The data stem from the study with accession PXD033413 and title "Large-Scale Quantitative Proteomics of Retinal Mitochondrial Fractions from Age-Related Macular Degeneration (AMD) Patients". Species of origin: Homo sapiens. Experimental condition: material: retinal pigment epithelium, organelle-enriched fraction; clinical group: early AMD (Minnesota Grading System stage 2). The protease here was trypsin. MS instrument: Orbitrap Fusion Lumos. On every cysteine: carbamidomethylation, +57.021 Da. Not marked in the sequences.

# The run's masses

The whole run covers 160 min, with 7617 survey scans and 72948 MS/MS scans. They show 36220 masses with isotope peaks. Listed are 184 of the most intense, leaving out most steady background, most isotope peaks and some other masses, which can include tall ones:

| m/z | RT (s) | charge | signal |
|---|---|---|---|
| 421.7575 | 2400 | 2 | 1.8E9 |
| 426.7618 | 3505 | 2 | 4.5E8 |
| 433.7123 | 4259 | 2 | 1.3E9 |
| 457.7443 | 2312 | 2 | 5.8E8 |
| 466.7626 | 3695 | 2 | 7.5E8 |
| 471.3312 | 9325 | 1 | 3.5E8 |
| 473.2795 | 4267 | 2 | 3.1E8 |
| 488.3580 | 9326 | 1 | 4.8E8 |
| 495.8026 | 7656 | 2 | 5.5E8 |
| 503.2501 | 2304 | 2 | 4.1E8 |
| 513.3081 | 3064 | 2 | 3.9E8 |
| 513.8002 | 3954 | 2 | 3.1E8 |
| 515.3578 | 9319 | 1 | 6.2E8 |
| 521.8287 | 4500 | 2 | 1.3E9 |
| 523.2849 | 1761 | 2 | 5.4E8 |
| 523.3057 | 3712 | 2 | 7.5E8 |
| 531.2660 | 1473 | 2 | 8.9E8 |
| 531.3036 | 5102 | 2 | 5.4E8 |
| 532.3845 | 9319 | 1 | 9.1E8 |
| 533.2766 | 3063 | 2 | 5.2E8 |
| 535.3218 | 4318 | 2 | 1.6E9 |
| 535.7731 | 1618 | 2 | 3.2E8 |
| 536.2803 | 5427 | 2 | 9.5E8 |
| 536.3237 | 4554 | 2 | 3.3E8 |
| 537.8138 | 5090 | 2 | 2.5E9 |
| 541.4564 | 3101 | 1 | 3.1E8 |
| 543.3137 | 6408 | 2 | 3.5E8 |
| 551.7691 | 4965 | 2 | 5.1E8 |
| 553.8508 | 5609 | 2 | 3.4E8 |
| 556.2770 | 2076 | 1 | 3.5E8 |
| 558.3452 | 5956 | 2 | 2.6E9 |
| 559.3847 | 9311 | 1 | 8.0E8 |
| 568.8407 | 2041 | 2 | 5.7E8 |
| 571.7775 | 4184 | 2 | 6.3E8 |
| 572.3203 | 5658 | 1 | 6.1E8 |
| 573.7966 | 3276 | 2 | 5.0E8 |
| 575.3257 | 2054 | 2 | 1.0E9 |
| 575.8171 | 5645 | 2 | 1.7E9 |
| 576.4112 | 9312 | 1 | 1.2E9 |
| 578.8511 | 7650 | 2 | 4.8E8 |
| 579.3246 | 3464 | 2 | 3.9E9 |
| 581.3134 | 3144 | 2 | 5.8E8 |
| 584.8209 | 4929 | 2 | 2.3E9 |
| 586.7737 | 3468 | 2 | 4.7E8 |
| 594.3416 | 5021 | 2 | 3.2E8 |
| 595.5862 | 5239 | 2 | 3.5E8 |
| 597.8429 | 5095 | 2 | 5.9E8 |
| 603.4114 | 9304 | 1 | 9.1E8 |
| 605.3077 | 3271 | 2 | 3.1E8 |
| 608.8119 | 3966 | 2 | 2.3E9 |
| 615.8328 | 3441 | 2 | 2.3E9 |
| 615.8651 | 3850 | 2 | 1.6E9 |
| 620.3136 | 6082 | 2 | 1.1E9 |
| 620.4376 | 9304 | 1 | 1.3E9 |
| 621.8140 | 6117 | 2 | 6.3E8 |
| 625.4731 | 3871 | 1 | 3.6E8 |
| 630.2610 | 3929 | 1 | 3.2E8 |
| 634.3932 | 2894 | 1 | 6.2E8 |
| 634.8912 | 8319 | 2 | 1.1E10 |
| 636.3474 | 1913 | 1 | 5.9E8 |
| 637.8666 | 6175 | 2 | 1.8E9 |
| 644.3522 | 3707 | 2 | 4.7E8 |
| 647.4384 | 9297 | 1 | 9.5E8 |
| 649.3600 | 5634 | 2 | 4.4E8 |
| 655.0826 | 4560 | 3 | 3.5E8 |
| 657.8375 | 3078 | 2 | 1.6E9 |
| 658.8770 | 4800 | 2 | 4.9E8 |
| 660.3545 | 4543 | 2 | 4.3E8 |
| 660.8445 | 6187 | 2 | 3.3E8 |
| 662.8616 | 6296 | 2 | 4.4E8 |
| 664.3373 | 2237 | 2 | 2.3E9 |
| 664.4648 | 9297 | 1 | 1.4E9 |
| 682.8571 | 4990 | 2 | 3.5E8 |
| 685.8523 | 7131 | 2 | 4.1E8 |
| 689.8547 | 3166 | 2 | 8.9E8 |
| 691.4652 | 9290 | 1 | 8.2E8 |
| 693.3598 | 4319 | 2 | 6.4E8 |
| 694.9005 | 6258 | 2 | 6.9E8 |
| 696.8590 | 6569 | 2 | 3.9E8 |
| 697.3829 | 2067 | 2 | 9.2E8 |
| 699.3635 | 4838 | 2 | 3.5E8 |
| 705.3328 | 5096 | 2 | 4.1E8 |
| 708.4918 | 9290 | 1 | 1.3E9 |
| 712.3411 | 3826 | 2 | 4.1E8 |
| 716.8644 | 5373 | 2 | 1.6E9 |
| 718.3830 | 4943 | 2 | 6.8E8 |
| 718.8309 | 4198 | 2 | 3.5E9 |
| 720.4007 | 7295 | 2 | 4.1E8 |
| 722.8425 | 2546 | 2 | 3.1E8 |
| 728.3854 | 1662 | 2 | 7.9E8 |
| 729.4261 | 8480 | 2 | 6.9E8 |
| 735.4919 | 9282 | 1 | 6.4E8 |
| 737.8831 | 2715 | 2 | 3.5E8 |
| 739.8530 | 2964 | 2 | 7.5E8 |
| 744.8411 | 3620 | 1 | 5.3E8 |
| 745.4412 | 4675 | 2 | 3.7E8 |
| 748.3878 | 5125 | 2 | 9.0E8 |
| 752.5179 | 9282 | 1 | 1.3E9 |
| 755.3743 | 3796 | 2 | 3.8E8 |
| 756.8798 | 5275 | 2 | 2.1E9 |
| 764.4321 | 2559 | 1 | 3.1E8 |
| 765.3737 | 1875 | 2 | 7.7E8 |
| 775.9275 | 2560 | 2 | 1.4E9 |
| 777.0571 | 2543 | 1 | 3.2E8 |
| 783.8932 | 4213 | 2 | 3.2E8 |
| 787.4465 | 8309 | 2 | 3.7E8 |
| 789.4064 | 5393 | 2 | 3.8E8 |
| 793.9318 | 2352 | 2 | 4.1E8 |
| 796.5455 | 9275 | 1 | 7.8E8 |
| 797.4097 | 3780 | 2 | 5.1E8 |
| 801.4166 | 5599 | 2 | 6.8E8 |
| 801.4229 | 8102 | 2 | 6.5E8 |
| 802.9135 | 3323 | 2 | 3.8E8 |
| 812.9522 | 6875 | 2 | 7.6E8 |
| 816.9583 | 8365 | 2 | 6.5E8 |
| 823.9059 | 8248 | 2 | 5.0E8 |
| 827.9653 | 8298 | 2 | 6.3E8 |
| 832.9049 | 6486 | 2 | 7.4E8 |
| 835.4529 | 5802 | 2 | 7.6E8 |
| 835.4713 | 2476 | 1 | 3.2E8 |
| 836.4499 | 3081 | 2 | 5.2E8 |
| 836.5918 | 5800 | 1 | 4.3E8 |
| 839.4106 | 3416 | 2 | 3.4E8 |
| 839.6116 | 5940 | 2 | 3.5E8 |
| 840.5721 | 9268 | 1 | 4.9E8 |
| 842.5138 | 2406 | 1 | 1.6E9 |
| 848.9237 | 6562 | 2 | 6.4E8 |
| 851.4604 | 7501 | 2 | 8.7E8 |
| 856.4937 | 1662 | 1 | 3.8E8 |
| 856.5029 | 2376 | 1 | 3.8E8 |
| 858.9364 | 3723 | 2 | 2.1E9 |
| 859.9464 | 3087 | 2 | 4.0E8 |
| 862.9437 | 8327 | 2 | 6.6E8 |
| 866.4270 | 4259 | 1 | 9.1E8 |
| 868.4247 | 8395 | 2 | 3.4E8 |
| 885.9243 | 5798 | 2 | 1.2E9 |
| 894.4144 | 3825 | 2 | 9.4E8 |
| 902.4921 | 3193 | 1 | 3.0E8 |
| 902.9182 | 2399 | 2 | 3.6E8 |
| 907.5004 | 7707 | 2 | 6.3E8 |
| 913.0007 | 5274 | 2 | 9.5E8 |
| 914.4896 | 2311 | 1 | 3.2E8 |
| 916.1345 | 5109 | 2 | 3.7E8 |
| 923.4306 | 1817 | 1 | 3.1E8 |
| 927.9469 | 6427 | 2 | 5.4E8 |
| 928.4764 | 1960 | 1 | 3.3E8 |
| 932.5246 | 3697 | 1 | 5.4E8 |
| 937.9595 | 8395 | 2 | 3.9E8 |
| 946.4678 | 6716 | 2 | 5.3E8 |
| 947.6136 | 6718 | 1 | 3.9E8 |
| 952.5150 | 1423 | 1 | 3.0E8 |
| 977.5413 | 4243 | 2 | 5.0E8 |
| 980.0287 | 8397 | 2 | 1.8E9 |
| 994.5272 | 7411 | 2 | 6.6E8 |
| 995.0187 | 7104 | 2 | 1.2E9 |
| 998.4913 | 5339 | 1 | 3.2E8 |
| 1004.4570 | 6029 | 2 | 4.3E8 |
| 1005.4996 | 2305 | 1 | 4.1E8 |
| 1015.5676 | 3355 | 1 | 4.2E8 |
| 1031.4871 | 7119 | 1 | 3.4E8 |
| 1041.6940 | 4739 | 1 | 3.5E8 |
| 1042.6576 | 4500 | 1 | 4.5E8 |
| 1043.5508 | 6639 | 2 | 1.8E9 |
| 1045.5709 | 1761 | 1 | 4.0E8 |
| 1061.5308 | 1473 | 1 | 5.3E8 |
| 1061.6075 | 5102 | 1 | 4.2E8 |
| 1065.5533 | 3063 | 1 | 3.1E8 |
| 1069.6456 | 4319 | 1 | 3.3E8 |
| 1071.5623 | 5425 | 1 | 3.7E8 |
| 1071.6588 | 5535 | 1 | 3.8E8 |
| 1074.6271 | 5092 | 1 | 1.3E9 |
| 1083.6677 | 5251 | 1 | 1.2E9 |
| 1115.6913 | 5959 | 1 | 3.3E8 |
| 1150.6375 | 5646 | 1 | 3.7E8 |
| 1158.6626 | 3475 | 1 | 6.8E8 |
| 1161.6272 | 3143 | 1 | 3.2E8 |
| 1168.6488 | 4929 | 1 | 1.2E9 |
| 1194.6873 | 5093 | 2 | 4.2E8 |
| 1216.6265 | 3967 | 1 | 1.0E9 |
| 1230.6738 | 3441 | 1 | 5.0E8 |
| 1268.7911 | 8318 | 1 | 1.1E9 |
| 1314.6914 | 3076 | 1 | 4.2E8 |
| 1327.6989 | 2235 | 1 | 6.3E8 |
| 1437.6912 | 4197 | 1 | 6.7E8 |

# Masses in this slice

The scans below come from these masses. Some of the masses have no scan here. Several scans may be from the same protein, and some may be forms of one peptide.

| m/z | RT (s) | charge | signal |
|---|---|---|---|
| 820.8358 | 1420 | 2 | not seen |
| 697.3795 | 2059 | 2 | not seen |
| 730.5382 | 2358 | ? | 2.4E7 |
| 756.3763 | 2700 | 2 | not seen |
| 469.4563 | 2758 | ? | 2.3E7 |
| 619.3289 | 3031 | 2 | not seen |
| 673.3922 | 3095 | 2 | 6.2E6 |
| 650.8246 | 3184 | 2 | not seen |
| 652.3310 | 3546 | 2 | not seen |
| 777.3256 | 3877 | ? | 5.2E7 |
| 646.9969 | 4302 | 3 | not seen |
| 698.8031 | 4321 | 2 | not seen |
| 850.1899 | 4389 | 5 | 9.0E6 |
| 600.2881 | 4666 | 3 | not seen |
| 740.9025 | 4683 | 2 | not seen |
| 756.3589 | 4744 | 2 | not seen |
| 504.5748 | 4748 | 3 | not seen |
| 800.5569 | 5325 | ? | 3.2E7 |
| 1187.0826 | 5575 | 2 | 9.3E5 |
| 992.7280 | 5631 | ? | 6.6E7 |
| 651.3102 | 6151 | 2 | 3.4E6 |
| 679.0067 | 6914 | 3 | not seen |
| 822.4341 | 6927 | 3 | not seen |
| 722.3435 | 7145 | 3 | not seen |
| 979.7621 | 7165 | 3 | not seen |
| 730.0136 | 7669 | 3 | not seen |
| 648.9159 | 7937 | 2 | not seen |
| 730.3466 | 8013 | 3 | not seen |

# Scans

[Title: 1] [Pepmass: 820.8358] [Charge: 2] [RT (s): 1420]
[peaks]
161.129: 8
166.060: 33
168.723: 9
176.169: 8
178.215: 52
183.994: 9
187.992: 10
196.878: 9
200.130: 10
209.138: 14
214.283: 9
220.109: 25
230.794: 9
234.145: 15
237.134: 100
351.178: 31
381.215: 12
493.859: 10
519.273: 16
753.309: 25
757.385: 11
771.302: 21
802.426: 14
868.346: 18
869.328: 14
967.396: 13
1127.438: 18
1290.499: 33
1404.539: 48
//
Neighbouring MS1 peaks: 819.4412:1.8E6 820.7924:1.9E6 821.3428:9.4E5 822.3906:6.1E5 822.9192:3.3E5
Assignments:
y2 234.145
y6 753.309
y8 967.396
y9 1127.438
y10 1290.499
y11 1404.539
y12++ 771.302
b2 237.134
b3 351.178
a2 209.138
Match: VHNYCVDCEETSK
Estimated probability: 0.99

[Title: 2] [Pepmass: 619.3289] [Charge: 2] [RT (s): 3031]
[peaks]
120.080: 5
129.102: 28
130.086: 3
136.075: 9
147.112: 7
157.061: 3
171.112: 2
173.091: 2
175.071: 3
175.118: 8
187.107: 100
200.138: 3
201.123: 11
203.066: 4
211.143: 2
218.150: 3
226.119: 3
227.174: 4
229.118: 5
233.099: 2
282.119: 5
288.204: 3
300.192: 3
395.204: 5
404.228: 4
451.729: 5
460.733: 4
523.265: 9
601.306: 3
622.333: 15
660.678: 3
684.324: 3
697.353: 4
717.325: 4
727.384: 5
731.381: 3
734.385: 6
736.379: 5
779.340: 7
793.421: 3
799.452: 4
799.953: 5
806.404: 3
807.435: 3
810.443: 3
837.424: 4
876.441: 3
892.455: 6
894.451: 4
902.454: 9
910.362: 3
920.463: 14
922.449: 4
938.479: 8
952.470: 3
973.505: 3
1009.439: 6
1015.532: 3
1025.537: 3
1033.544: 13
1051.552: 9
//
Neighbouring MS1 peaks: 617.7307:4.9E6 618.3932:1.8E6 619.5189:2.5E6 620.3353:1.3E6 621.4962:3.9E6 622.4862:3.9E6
Assignments:
y2 187.107
y3 300.192
b3 282.119
b4 395.204
b5 523.265
b6 622.333
b7 736.379
b8 837.424
b9 938.479
b10 1051.552
b9-H2O 920.463
b9-H2O++ 460.733
b10-H2O 1033.544
internal-LP 211.143
Match: SGHLQVNTTLPA
Estimated probability: 0.99

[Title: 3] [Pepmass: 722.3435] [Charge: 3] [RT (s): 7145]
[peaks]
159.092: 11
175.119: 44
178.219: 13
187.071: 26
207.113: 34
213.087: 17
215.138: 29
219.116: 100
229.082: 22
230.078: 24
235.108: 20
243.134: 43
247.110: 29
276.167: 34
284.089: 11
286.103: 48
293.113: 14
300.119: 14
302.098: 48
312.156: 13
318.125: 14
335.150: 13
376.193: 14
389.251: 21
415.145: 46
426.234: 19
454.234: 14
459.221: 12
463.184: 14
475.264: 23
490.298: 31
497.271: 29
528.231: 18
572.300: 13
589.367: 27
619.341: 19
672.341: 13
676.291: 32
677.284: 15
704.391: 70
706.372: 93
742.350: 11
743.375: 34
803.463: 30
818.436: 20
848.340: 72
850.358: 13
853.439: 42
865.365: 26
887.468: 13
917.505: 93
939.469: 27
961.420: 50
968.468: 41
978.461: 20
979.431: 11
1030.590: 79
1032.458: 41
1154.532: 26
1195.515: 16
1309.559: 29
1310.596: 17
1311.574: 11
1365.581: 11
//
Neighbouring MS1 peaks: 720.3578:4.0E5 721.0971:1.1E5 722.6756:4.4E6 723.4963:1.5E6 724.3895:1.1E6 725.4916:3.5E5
Assignments: -
Match: no reliable match

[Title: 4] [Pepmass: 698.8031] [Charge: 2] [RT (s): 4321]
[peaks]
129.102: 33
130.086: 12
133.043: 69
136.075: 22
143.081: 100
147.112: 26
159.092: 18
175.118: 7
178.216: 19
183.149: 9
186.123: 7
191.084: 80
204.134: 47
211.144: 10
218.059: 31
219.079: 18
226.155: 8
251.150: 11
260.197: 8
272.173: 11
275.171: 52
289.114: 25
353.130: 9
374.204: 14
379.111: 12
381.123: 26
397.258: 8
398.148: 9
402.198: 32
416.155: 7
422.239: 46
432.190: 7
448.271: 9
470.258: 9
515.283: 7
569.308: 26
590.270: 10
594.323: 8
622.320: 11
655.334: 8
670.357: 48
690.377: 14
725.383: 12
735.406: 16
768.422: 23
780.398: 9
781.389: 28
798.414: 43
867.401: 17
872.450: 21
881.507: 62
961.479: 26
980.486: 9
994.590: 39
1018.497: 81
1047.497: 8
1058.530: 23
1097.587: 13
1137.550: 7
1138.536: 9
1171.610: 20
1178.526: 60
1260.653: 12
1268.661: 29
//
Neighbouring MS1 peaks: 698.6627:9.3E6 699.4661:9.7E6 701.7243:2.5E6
Assignments:
y1 147.112
y2 204.134
y3 275.171
y4 422.239
y5 569.308
y6 670.357
y7 798.414
y8 961.479
y9 1018.497
y10 1178.526
b2 219.079
b3 379.111
y1-H2O 129.102
y1-NH3 130.086
y2-H2O 186.123
y7-H2O 780.398
y7-NH3 781.389
a2 191.084
internal-CG 218.059
internal-CGY 381.123
immonium C(cam) 133.043
immonium Y 136.075
Match: SMCGYQTFFAGK
Estimated probability: 0.99

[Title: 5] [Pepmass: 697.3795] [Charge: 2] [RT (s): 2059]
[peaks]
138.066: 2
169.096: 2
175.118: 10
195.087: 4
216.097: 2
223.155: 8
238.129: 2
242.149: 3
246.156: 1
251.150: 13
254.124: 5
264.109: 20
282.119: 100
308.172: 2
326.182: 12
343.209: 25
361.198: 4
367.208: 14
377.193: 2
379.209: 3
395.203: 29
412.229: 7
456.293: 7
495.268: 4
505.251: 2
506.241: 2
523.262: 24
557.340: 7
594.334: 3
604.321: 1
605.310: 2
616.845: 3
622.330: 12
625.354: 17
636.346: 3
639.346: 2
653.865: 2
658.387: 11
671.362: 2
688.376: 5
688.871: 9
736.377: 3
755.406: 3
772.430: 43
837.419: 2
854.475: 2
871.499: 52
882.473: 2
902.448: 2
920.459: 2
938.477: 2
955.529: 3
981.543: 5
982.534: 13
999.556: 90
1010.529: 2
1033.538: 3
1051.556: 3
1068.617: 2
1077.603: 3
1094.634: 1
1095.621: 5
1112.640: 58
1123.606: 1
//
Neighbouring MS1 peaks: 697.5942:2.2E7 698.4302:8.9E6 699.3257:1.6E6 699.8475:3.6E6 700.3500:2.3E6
Against scan 2, this peptide measures about 156.10 Da heavier. The peaks in common include that scan's b3, b4, b5, b6, b7, b8, b9 and b10. Shifted by that mass: that scan's y2 to 343.209 (y3 here), y3 to 456.293 (y4 here).
Assignments:
y1 175.118
y2 246.156
y3 343.209
y4 456.293
y5 557.340
y6 658.387
y7 772.430
y8 871.499
y9 999.556
y10 1112.640
y11++ 625.354
y12++ 653.865
b3 282.119
b4 395.203
b5 523.262
b6 622.330
b7 736.377
b8 837.419
b9 938.477
b10 1051.556
y3-NH3 326.182
y7-NH3 755.406
y8-NH3 854.475
y9-H2O 981.543
y9-NH3 982.534
y10-H2O 1094.634
y10-NH3 1095.621
y11-NH3++ 616.845
b3-H2O 264.109
b4-H2O 377.193
b5-H2O 505.251
b5-NH3 506.241
b6-H2O 604.321
b6-NH3 605.310
b9-H2O 920.459
b10-H2O 1033.538
a3 254.124
a4 367.208
a5 495.268
a6 594.334
precursor-H2O++ 688.376
precursor-NH3++ 688.871
internal-PA 169.096
internal-GH 195.087
internal-NT 216.097
internal-HL-CO 223.155
internal-LQ 242.149
internal-HL 251.150
internal-GHL 308.172
internal-HLQ 379.209
Match: SGHLQVNTTLPAR
Estimated probability: 0.99

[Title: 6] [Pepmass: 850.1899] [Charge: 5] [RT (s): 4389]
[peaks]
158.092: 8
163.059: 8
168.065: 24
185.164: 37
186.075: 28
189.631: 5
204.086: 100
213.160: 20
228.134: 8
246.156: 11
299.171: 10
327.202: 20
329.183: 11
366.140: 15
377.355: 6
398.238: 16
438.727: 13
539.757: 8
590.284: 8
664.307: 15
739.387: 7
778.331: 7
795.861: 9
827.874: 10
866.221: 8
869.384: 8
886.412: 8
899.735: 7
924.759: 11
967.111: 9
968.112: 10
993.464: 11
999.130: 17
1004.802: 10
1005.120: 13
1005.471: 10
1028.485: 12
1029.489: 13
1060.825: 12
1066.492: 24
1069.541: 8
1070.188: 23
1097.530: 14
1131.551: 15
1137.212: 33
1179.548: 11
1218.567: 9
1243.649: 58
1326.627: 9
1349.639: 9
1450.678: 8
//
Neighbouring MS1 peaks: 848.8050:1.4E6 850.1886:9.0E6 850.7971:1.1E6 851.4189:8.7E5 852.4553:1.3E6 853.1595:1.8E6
Assignments:
y2 246.156
y7 739.387
y8++ 438.727
y10++ 539.757
y11 1179.548
y11++ 590.284
y12 1326.627
y14++ 795.861
b2 213.160
b3 327.202
b4 398.238
y1-NH3 158.092
a2 185.164
HexNAc-2H2O 168.065
HexNAc-H2O 186.075
HexNAc 204.086
HexHexNAc 366.140
Y0+++ 1069.541
Y1+++ 1137.212
internal-LN 228.134
internal-LNA 299.171
Match: VLNAIEDNGLKNSTFTYFTSDHGGHLEAR plus an N-glycan near 1038 Da; its composition is open, taking the precursor as the M+2 isotope peak
Estimated probability: 0.90

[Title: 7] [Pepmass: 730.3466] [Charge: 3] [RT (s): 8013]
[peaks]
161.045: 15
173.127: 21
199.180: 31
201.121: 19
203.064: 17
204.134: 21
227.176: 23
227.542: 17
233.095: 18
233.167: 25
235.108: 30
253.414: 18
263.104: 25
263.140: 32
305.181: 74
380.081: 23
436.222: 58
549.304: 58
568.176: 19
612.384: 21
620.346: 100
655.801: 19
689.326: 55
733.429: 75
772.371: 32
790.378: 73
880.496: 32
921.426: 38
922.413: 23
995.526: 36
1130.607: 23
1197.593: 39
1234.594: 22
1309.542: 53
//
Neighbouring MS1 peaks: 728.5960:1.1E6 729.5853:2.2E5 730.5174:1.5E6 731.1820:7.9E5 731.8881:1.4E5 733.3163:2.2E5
Assignments:
y2 204.134
y3 305.181
y4 436.222
y5 549.304
y6 620.346
y7 733.429
y8 880.496
y9 995.526
y11 1197.593
b6 689.326
b7 790.378
b8 921.426
b12 1309.542
b7-H2O 772.371
internal-TM 233.095
internal-DF-CO 235.108
internal-DF 263.104
Match: KADCTITMADSDFLALMTGK
Estimated probability: 0.99

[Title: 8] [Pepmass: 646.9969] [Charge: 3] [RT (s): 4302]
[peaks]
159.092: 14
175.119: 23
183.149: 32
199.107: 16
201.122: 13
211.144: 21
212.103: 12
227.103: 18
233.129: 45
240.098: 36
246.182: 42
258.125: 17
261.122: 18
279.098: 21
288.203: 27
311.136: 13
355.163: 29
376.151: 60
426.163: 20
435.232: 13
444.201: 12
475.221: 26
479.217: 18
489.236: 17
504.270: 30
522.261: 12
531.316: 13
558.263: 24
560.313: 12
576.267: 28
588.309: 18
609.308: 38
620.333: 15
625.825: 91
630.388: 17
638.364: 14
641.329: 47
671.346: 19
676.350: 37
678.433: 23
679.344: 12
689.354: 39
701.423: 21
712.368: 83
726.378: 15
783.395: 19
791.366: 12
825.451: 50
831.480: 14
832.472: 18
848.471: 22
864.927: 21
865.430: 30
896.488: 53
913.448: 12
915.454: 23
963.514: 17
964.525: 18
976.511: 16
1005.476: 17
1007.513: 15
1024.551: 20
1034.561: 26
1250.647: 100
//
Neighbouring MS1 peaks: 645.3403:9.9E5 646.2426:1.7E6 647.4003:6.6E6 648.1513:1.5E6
Assignments:
y2 246.182
y4 504.270
y5 641.329
y6 712.368
y7 825.451
y8 896.488
y9 1024.551
y11 1250.647
y11++ 625.825
y12++ 676.350
y14++ 783.395
y15++ 864.927
y16++ 913.448
y16+++ 609.308
b2 211.144
b4 489.236
b5 588.309
b6 689.354
b8 915.454
y9-NH3 1007.513
b6-H2O 671.346
a2 183.149
a5 560.313
internal-TP 199.107
internal-VT 201.122
internal-PE 227.103
internal-YD 279.098
internal-PEQ 355.163
internal-PYD 376.151
internal-PYDV 475.221
internal-YDVT 479.217
internal-PYDVT 576.267
y15++ iso1 865.430
Match: LPYDVTPEQALAHEEVK
Estimated probability: 0.99

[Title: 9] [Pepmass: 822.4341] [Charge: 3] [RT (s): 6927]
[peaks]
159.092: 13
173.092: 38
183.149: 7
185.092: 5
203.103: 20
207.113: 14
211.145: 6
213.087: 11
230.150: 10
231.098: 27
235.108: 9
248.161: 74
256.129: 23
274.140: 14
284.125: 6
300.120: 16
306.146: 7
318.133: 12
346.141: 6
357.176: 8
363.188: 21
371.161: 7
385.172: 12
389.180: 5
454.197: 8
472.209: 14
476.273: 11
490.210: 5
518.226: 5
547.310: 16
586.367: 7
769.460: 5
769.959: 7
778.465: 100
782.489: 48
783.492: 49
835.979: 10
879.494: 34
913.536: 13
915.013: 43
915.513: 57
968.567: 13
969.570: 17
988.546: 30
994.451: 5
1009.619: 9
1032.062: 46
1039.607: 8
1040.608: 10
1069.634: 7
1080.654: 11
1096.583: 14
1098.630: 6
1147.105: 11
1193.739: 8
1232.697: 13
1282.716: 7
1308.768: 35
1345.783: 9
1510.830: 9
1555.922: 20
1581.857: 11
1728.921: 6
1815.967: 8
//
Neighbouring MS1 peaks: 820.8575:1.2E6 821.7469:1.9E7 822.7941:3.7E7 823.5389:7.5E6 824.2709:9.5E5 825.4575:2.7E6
Assignments:
y2 248.161
y3 363.188
y4 476.273
y5 547.310
y9 913.536
y10 1069.634
y11 1232.697
y12 1345.783
y14 1555.922
y14++ 778.465
y15++ 835.979
y16++ 879.494
y17++ 915.013
y18++ 988.546
y19++ 1032.062
y20++ 1096.583
y21++ 1147.105
b2 173.092
b3 274.140
b5 490.210
y2-H2O 230.150
y14-H2O++ 769.460
y14-NH3++ 769.959
b3-H2O 256.129
b4-H2O 385.172
internal-PI-CO 183.149
internal-DP-CO 185.092
internal-TE-CO 203.103
internal-SF-CO 207.113
internal-PI 211.145
internal-DP 213.087
internal-TE 231.098
internal-SF 235.108
internal-SDP 300.120
internal-SFA 306.146
y17++ iso1 915.513
Match: TATESFASDPILYRPVAVALDTK
Estimated probability: 0.99
Apparently also in the isolation window: QIEGHTICALGDGAAWPVQGLIR [z=3] - y5 586.367, y7 782.489, y8 968.567, y9 1039.607

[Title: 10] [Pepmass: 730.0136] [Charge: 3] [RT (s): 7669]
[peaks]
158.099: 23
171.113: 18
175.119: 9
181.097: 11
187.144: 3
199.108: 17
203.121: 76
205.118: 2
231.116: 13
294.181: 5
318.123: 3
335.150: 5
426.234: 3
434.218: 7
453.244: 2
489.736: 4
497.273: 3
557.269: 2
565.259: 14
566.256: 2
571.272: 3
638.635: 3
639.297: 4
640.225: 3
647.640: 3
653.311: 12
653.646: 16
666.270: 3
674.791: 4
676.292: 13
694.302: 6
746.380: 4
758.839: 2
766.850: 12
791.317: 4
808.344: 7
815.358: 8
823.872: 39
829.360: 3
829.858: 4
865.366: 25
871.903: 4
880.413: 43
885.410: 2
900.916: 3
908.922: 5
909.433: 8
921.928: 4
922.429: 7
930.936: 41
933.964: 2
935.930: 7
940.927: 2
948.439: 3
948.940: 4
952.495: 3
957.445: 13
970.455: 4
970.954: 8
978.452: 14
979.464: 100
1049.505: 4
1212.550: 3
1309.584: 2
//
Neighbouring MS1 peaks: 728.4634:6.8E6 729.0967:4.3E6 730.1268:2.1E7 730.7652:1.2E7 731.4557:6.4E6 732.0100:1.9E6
Assignments: -
Match: none found

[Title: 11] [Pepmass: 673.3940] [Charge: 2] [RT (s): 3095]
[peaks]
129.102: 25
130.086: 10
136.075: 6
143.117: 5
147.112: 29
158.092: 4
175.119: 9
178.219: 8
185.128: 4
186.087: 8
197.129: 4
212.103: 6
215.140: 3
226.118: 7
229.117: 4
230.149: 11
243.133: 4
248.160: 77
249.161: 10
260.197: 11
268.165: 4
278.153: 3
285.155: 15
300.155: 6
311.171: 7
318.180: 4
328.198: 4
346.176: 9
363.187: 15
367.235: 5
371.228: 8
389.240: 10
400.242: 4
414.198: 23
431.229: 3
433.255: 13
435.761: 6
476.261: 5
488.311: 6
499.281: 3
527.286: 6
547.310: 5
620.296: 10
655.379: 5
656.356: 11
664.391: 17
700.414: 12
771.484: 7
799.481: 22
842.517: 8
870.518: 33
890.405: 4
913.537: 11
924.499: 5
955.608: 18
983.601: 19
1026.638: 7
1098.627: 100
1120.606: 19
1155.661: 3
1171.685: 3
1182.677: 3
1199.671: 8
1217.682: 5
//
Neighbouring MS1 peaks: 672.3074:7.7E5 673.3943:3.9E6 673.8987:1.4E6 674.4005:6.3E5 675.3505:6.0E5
Compared with scan 9, the neutral mass is about 1119.51 Da lighter. Shared peaks include scan 9's y2, y3, y5 and y9.
Assignments:
y1 147.112
y2 248.160
y3 363.187
y5 547.310
y9 913.537
b3 433.255
b6 700.414
b7 799.481
b7++ 400.242
b8 870.518
b8++ 435.761
b9 983.601
b10 1098.627
b11 1199.671
y1-H2O 129.102
y1-NH3 130.086
y2-H2O 230.149
a2 249.161
a7 771.484
a8 842.517
a9 955.608
a11 1171.685
precursor-H2O++ 664.391
internal-AL 185.128
internal-PV 197.129
internal-LD 229.117
internal-PVA 268.165
internal-ALD 300.155
internal-PVAV 367.235
immonium Y 136.075
Match: LYRPVAVALDTK
Estimated probability: 0.99

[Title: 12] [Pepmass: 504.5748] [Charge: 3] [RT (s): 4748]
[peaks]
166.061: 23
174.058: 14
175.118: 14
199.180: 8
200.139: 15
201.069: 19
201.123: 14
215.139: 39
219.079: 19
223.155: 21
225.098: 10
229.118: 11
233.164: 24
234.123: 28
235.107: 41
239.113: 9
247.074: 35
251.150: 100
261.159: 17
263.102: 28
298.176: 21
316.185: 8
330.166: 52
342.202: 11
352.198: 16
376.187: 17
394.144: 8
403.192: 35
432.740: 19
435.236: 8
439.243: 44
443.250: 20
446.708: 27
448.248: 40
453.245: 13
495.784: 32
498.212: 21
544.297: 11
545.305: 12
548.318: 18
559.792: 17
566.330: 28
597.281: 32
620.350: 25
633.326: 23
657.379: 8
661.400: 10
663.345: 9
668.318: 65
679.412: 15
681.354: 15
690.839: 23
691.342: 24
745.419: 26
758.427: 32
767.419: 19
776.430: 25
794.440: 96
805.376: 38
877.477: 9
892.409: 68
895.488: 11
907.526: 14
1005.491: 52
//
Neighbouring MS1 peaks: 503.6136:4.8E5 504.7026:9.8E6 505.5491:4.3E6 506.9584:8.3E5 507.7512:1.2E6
Assignments:
y1 175.118
y3 498.212
y4 597.281
y5 668.318
y6 805.376
y6++ 403.192
y7 892.409
y7++ 446.708
y8 1005.491
y9++ 559.792
y10++ 633.326
y11++ 690.839
b2 247.074
b3 394.144
a2 219.079
internal-DFI 376.187
y11++ iso1 691.342
Match: MDFILSHAVYCR
Estimated probability: 0.99

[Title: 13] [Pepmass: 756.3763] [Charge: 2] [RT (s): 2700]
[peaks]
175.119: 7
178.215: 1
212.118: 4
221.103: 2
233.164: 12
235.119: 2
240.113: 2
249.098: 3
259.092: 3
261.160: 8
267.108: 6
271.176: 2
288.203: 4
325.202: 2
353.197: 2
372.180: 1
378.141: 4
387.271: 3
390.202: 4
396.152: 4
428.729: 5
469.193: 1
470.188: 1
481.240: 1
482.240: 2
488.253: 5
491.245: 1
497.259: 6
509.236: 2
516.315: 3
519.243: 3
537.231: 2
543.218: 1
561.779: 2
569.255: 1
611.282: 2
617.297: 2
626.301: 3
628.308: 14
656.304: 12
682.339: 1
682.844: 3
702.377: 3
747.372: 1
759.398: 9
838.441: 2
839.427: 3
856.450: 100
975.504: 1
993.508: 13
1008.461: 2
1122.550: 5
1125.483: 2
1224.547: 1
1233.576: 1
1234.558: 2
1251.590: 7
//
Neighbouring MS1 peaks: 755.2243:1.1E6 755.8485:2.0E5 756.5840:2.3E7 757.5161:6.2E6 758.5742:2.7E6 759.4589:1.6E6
Assignments:
y1 175.119
y2 288.203
y3 387.271
y4 516.315
y6 702.377
y7 759.398
y8 856.450
y8++ 428.729
y9 993.508
y9++ 497.259
y10 1122.550
y10++ 561.779
y11 1251.590
y11++ 626.301
y12++ 682.844
b2 261.160
b3 390.202
b4 519.243
b5 656.304
b10 1125.483
b11 1224.547
y2-NH3 271.176
y8-H2O 838.441
y8-NH3 839.427
y9-H2O 975.504
y9-H2O++ 488.253
y11-H2O 1233.576
y11-NH3 1234.558
y11-H2O++ 617.297
a2 233.164
a5 628.308
precursor-H2O++ 747.372
internal-HP 235.119
internal-EH-H2O 249.098
internal-EE 259.092
internal-EH 267.108
internal-EEH-H2O 378.141
internal-EEH 396.152
internal-PGGEE 470.188
internal-LEEH 509.236
internal-PGGEEV 569.255
Match: FLEEHPGGEEVLR
Estimated probability: 0.99

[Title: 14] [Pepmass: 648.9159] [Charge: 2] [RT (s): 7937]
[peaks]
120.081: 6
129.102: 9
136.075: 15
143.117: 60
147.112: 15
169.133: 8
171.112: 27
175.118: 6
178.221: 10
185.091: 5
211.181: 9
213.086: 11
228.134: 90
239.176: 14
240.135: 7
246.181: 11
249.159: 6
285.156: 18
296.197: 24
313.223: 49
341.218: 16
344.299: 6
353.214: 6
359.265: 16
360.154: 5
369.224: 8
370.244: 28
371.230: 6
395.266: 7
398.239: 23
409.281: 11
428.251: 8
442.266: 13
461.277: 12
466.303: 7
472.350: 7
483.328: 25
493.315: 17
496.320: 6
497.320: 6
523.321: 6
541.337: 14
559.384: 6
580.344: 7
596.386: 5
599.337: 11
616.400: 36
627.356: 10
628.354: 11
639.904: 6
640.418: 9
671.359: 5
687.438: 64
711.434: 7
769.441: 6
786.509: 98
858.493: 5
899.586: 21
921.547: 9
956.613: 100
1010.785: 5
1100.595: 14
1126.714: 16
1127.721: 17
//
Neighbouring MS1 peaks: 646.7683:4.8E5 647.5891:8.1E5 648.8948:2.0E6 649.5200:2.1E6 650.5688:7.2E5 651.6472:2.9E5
Assignments:
y1 147.112
y2 246.181
y3 359.265
y4 472.350
y5 559.384
y6 616.400
y7 687.438
y8 786.509
y9 899.586
y10 956.613
y12 1126.714
b2 171.112
b3 228.134
b4 341.218
b5 398.239
y1-H2O 129.102
b6-H2O 493.315
a2 143.117
a4 313.223
a5 370.244
precursor-H2O++ 639.904
internal-GSLL 371.230
y12 iso1 1127.721
Match: GLGLGIVAGSLLVK
Estimated probability: 0.99

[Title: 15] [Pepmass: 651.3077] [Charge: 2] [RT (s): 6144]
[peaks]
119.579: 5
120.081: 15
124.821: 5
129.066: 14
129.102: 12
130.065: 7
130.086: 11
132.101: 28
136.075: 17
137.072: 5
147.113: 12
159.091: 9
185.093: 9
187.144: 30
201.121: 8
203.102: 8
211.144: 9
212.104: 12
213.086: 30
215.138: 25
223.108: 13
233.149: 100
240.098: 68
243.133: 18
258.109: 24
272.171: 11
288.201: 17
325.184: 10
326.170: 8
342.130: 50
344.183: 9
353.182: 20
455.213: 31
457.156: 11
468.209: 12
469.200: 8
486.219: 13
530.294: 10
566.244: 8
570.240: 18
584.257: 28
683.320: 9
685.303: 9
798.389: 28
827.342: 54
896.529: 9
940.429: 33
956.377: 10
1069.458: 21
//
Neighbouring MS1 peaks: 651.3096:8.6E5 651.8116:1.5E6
Assignments:
y1 132.101
y2 233.149
b2 258.109
b4 486.219
b7 827.342
b8 940.429
b9 1069.458
y2-H2O 215.138
y3-H2O 344.183
y7-H2O 798.389
b2-H2O 240.098
b3-H2O 353.182
b4-H2O 468.209
b4-NH3 469.200
b5-NH3 566.244
internal-DP-CO 185.093
internal-DP 213.086
internal-EL 243.133
internal-LDP 326.170
internal-PDE 342.130
internal-PDEL 455.213
internal-DPDE 457.156
internal-PDELE 584.257
internal-PDELET 685.303
Match: EQLDPDELETI
Estimated probability: 0.99

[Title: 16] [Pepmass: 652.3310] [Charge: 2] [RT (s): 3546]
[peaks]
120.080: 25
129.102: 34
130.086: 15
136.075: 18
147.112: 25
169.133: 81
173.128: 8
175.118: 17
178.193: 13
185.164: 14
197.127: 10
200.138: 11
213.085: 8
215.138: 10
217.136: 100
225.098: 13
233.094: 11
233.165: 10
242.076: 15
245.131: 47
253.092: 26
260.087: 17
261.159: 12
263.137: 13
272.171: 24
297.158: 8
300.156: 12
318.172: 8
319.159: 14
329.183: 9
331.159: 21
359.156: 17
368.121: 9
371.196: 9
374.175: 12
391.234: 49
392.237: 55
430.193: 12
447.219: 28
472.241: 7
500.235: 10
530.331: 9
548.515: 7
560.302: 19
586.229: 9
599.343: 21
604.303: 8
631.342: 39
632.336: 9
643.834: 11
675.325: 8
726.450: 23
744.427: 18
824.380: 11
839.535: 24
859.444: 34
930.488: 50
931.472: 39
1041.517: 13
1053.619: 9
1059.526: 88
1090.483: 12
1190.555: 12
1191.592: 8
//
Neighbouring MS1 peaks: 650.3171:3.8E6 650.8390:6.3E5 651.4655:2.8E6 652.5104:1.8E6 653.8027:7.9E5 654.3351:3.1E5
Assignments:
y1 147.112
y3 319.159
y4 447.219
y5 560.302
y6 631.342
y7 744.427
y8 859.444
y9 930.488
y10 1059.526
y11 1190.555
b2 245.131
b3 374.175
y1-H2O 129.102
y1-NH3 130.086
y4-NH3 430.193
y10-H2O 1041.517
a2 217.136
internal-ADI 300.156
Match: LMEADIAIQGDK
Estimated probability: 0.99

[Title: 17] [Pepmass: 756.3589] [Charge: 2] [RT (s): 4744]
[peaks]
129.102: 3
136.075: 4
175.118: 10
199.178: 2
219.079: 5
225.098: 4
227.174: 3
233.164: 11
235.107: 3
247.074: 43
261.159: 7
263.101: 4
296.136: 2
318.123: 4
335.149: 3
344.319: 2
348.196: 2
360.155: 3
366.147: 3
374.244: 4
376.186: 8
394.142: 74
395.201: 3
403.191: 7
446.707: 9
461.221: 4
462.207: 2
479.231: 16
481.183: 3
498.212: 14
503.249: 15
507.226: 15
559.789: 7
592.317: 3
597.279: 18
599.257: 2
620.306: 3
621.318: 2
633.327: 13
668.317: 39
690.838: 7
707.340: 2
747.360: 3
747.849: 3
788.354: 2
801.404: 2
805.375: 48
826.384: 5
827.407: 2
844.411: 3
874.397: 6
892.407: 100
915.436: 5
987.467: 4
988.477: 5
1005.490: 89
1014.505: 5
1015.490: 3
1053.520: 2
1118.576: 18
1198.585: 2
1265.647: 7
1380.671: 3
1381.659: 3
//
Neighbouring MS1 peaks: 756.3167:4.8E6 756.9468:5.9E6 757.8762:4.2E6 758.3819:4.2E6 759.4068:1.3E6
Same neutral mass as scan 12, at another charge and at about the same time. Shared peaks include that scan's y6, y6++, y7, y7++, y8, y9++, y10++ and y11++.
Assignments:
y1 175.118
y2 335.149
y3 498.212
y4 597.279
y5 668.317
y6 805.375
y6++ 403.191
y7 892.407
y7++ 446.707
y8 1005.490
y8++ 503.249
y9 1118.576
y9++ 559.789
y10 1265.647
y10++ 633.327
y11 1380.671
y11++ 690.838
b2 247.074
b3 394.142
b4 507.226
b5 620.306
b6 707.340
b8 915.436
b9 1014.505
y2-NH3 318.123
y3-NH3 481.183
y6-NH3 788.354
y7-H2O 874.397
b7-H2O 826.384
a2 219.079
a3 366.147
a4 479.231
a5 592.317
precursor-H2O++ 747.360
precursor-NH3++ 747.849
internal-IL-CO 199.178
internal-SH 225.098
internal-IL 227.174
internal-FI-CO 233.164
internal-DF-CO 235.107
internal-FI 261.159
internal-DF 263.101
internal-SHA 296.136
internal-FIL 374.244
internal-DFI 376.186
internal-SHAV 395.201
immonium Y 136.075
Match: MDFILSHAVYCR
Estimated probability: 0.99

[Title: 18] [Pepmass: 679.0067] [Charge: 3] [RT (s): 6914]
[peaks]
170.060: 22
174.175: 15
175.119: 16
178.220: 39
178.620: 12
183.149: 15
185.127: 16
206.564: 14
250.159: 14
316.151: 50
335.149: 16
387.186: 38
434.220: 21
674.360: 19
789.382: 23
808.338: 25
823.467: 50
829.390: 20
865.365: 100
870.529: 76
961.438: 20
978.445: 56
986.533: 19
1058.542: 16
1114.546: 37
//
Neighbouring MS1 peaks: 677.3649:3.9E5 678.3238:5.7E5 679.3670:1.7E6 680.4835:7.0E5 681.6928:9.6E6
Assignments:
y1 175.119
y2 335.149
y3 434.220
y6 808.338
y7 865.365
y8 978.445
b8 823.467
b9 986.533
y8-NH3 961.438
internal-AI 185.127
Match: VPTINAINYALGNEMVCR
Estimated probability: 0.90

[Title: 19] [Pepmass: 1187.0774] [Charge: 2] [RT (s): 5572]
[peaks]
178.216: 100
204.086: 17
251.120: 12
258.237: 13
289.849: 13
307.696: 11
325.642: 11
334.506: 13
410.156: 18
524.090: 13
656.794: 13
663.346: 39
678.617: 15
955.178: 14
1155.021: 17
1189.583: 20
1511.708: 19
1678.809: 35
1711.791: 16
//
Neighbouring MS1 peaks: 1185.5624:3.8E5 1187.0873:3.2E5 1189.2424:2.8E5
Assignments:
y5 663.346
y10 1189.583
y15 1678.809
b3 410.156
a2 251.120
Match: FMMIATPAPHSPWTAAPQYQK
Estimated probability: 0.60

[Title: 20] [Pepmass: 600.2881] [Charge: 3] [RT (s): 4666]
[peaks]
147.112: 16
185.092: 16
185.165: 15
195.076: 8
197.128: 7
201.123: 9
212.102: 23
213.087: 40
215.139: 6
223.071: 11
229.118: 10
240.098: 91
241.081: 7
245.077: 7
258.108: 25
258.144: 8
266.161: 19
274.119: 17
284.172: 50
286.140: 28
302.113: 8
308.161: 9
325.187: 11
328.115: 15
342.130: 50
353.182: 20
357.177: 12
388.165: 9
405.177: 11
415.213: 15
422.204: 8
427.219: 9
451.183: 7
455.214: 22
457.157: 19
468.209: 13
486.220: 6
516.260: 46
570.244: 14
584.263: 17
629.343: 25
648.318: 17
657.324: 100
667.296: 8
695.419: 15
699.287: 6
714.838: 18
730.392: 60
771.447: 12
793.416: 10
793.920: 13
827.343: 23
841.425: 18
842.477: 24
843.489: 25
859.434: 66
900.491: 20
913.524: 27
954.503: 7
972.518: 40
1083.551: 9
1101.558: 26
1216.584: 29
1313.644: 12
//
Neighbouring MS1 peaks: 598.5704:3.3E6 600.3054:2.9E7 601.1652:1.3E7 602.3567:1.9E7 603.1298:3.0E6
Against scan 15, the neutral mass is about 497.24 Da heavier. The peaks in common include that scan's b2, b4 and b7. Moved by the same mass: that scan's y1 to 629.343 (y5 here), y2 to 730.392 (y6 here).
Assignments:
y1 147.112
y2 284.172
y3 415.213
y4 516.260
y5 629.343
y6 730.392
y7 859.434
y8 972.518
y9 1101.558
y10 1216.584
y11 1313.644
y11++ 657.324
y12++ 714.838
b2 258.108
b4 486.220
b7 827.343
y2-H2O 266.161
y7-H2O 841.425
y8-H2O 954.503
y9-H2O 1083.551
y11-H2O++ 648.318
b2-H2O 240.098
b2-NH3 241.081
b3-H2O 353.182
b4-H2O 468.209
internal-DP-CO 185.092
internal-TI-H2O 197.128
internal-LD-CO 201.123
internal-DP 213.087
internal-TI 215.139
internal-LD 229.118
internal-DE 245.077
internal-DPD 328.115
internal-PDE 342.130
internal-QLD 357.177
internal-PDEL 455.214
internal-DPDE 457.157
Match: EQLDPDELETITMHK
Estimated probability: 0.99

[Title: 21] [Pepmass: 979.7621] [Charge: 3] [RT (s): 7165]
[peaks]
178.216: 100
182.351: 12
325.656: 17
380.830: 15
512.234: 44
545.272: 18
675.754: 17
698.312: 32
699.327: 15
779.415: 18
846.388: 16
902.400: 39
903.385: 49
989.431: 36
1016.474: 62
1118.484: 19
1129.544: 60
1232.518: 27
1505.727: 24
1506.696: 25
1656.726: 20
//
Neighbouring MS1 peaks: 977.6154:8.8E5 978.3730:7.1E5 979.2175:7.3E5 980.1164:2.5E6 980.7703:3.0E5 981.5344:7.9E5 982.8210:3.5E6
Assignments: -
Match: no confident match

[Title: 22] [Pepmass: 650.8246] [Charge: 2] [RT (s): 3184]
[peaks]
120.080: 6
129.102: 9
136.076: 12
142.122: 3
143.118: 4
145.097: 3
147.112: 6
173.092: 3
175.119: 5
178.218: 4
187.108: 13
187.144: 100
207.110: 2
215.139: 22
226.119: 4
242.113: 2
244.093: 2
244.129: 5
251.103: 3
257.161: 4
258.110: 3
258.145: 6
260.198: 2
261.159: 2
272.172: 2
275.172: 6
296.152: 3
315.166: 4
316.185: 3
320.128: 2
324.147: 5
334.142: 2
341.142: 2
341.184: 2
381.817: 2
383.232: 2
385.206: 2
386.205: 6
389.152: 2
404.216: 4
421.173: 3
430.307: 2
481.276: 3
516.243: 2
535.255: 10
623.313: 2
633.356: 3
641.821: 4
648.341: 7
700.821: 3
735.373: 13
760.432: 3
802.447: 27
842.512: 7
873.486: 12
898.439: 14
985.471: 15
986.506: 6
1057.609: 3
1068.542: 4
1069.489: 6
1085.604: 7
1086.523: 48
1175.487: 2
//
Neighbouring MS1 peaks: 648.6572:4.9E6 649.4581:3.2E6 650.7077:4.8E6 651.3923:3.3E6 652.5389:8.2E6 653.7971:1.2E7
Assignments:
y1 147.112
y2 275.172
y3 404.216
y4 535.255
y5 648.341
y6 735.373
y7 898.439
y8 985.471
y9 1086.523
b2 215.139
b3 316.185
y1-H2O 129.102
y2-H2O 257.161
y2-NH3 258.145
y3-H2O 386.205
y9-NH3 1069.489
b4-H2O 385.206
a2 187.144
precursor-H2O++ 641.821
internal-SY 251.103
internal-EQ 258.110
internal-MEQ 389.152
immonium Y 136.076
Match: TITSYSLMEQK
Estimated probability: 0.99

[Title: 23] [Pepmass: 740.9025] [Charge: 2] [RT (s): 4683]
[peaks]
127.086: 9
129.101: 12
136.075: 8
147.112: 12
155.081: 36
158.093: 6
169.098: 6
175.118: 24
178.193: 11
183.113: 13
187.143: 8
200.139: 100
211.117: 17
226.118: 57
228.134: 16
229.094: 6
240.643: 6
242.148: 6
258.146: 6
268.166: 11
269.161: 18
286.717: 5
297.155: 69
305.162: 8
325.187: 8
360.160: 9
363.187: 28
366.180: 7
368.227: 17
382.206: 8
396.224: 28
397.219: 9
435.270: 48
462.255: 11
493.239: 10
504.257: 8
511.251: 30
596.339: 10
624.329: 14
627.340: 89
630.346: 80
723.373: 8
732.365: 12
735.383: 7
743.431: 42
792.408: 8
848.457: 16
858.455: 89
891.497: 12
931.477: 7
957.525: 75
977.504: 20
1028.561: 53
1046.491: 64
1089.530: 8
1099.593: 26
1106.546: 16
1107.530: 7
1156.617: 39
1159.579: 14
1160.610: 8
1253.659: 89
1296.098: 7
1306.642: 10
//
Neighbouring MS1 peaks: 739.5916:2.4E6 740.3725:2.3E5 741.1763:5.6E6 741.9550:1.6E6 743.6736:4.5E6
Assignments:
y1 147.112
y3 363.187
y4 462.255
y6 630.346
y7 743.431
y8 858.455
y9 957.525
y10 1028.561
y11 1099.593
y12 1156.617
y13 1253.659
y13++ 627.340
b2 228.134
b3 325.187
b4 382.206
y1-H2O 129.101
y2-H2O 258.146
b10-NH3 931.477
a2 200.139
internal-PG-CO 127.086
internal-PG 155.081
internal-PA 169.098
internal-PGA 226.118
internal-AAV 242.148
internal-LPG 268.166
internal-PGAA 297.155
internal-PGAAV 396.224
internal-PGAAVD 511.251
Match: NLPGAAVDLPAVSEK
Estimated probability: 0.99

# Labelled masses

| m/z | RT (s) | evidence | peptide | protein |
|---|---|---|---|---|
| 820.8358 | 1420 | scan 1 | VHNYCVDCEETSK | SPTB |
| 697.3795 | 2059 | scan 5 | SGHLQVNTTLPAR | RGR |
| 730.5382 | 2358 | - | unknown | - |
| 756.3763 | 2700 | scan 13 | FLEEHPGGEEVLR | CYB5A |
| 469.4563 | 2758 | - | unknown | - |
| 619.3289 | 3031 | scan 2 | SGHLQVNTTLPA | RGR |
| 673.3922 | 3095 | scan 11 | LYRPVAVALDTK | PKM |
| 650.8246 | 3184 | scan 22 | TITSYSLMEQK | RGR |
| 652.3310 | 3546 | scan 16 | LMEADIAIQGDK | SPTB |
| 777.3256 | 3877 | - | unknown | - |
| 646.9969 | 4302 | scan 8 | LPYDVTPEQALAHEEVK | IQGAP1 |
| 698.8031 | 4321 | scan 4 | SMCGYQTFFAGK | GNS |
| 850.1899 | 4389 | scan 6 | VLNAIEDNGLKNSTFTYFTSDHGGHLEAR plus an N-glycan near 1038 Da; its composition is open, taking the precursor as the M+2 isotope peak | ARSD |
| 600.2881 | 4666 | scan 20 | EQLDPDELETITMHK | UGGT1 |
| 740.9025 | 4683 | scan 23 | NLPGAAVDLPAVSEK | PKM |
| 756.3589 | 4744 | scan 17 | MDFILSHAVYCR | UGGT1 |
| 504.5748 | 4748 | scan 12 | MDFILSHAVYCR | UGGT1 |
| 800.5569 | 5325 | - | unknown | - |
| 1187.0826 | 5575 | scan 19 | FMMIATPAPHSPWTAAPQYQK (uncertain) | GNS, if the peptide is right |
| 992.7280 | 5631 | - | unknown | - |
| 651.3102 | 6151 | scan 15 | EQLDPDELETI | UGGT1 |
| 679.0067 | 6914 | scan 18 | VPTINAINYALGNEMVCR | RGR |
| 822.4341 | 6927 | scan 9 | TATESFASDPILYRPVAVALDTK | PKM |
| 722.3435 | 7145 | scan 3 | unknown | - |
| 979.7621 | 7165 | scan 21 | unknown | - |
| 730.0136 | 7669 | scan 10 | unknown | - |
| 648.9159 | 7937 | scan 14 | GLGLGIVAGSLLVK | MPDU1 |
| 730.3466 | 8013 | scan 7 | KADCTITMADSDFLALMTGK | SCP2 |

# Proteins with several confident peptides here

- Scans 1 and 16: 2 peptides of Spectrin beta chain, erythrocytic (SPTB, P11277). These scans cover residues 572-583 and 956-968 of its 2137 residues.
- Scans 2, 5, 18 and 22: 4 peptides of RPE-retinal G protein-coupled receptor (RGR, P47804). These scans cover residues 192-202, 206-218 and 257-274 of its 291 residues.
- Scans 9, 11 and 23: 3 peptides of Pyruvate kinase PKM (PKM, P14618). These scans cover residues 93-115 and 210-224 of its 531 residues.
- Scans 12, 15, 17 and 20: 3 peptides of UDP-glucose:glycoprotein glucosyltransferase 1 (UGGT1, Q9NYU2). These scans cover residues 644-658 and 870-881 of its 1555 residues.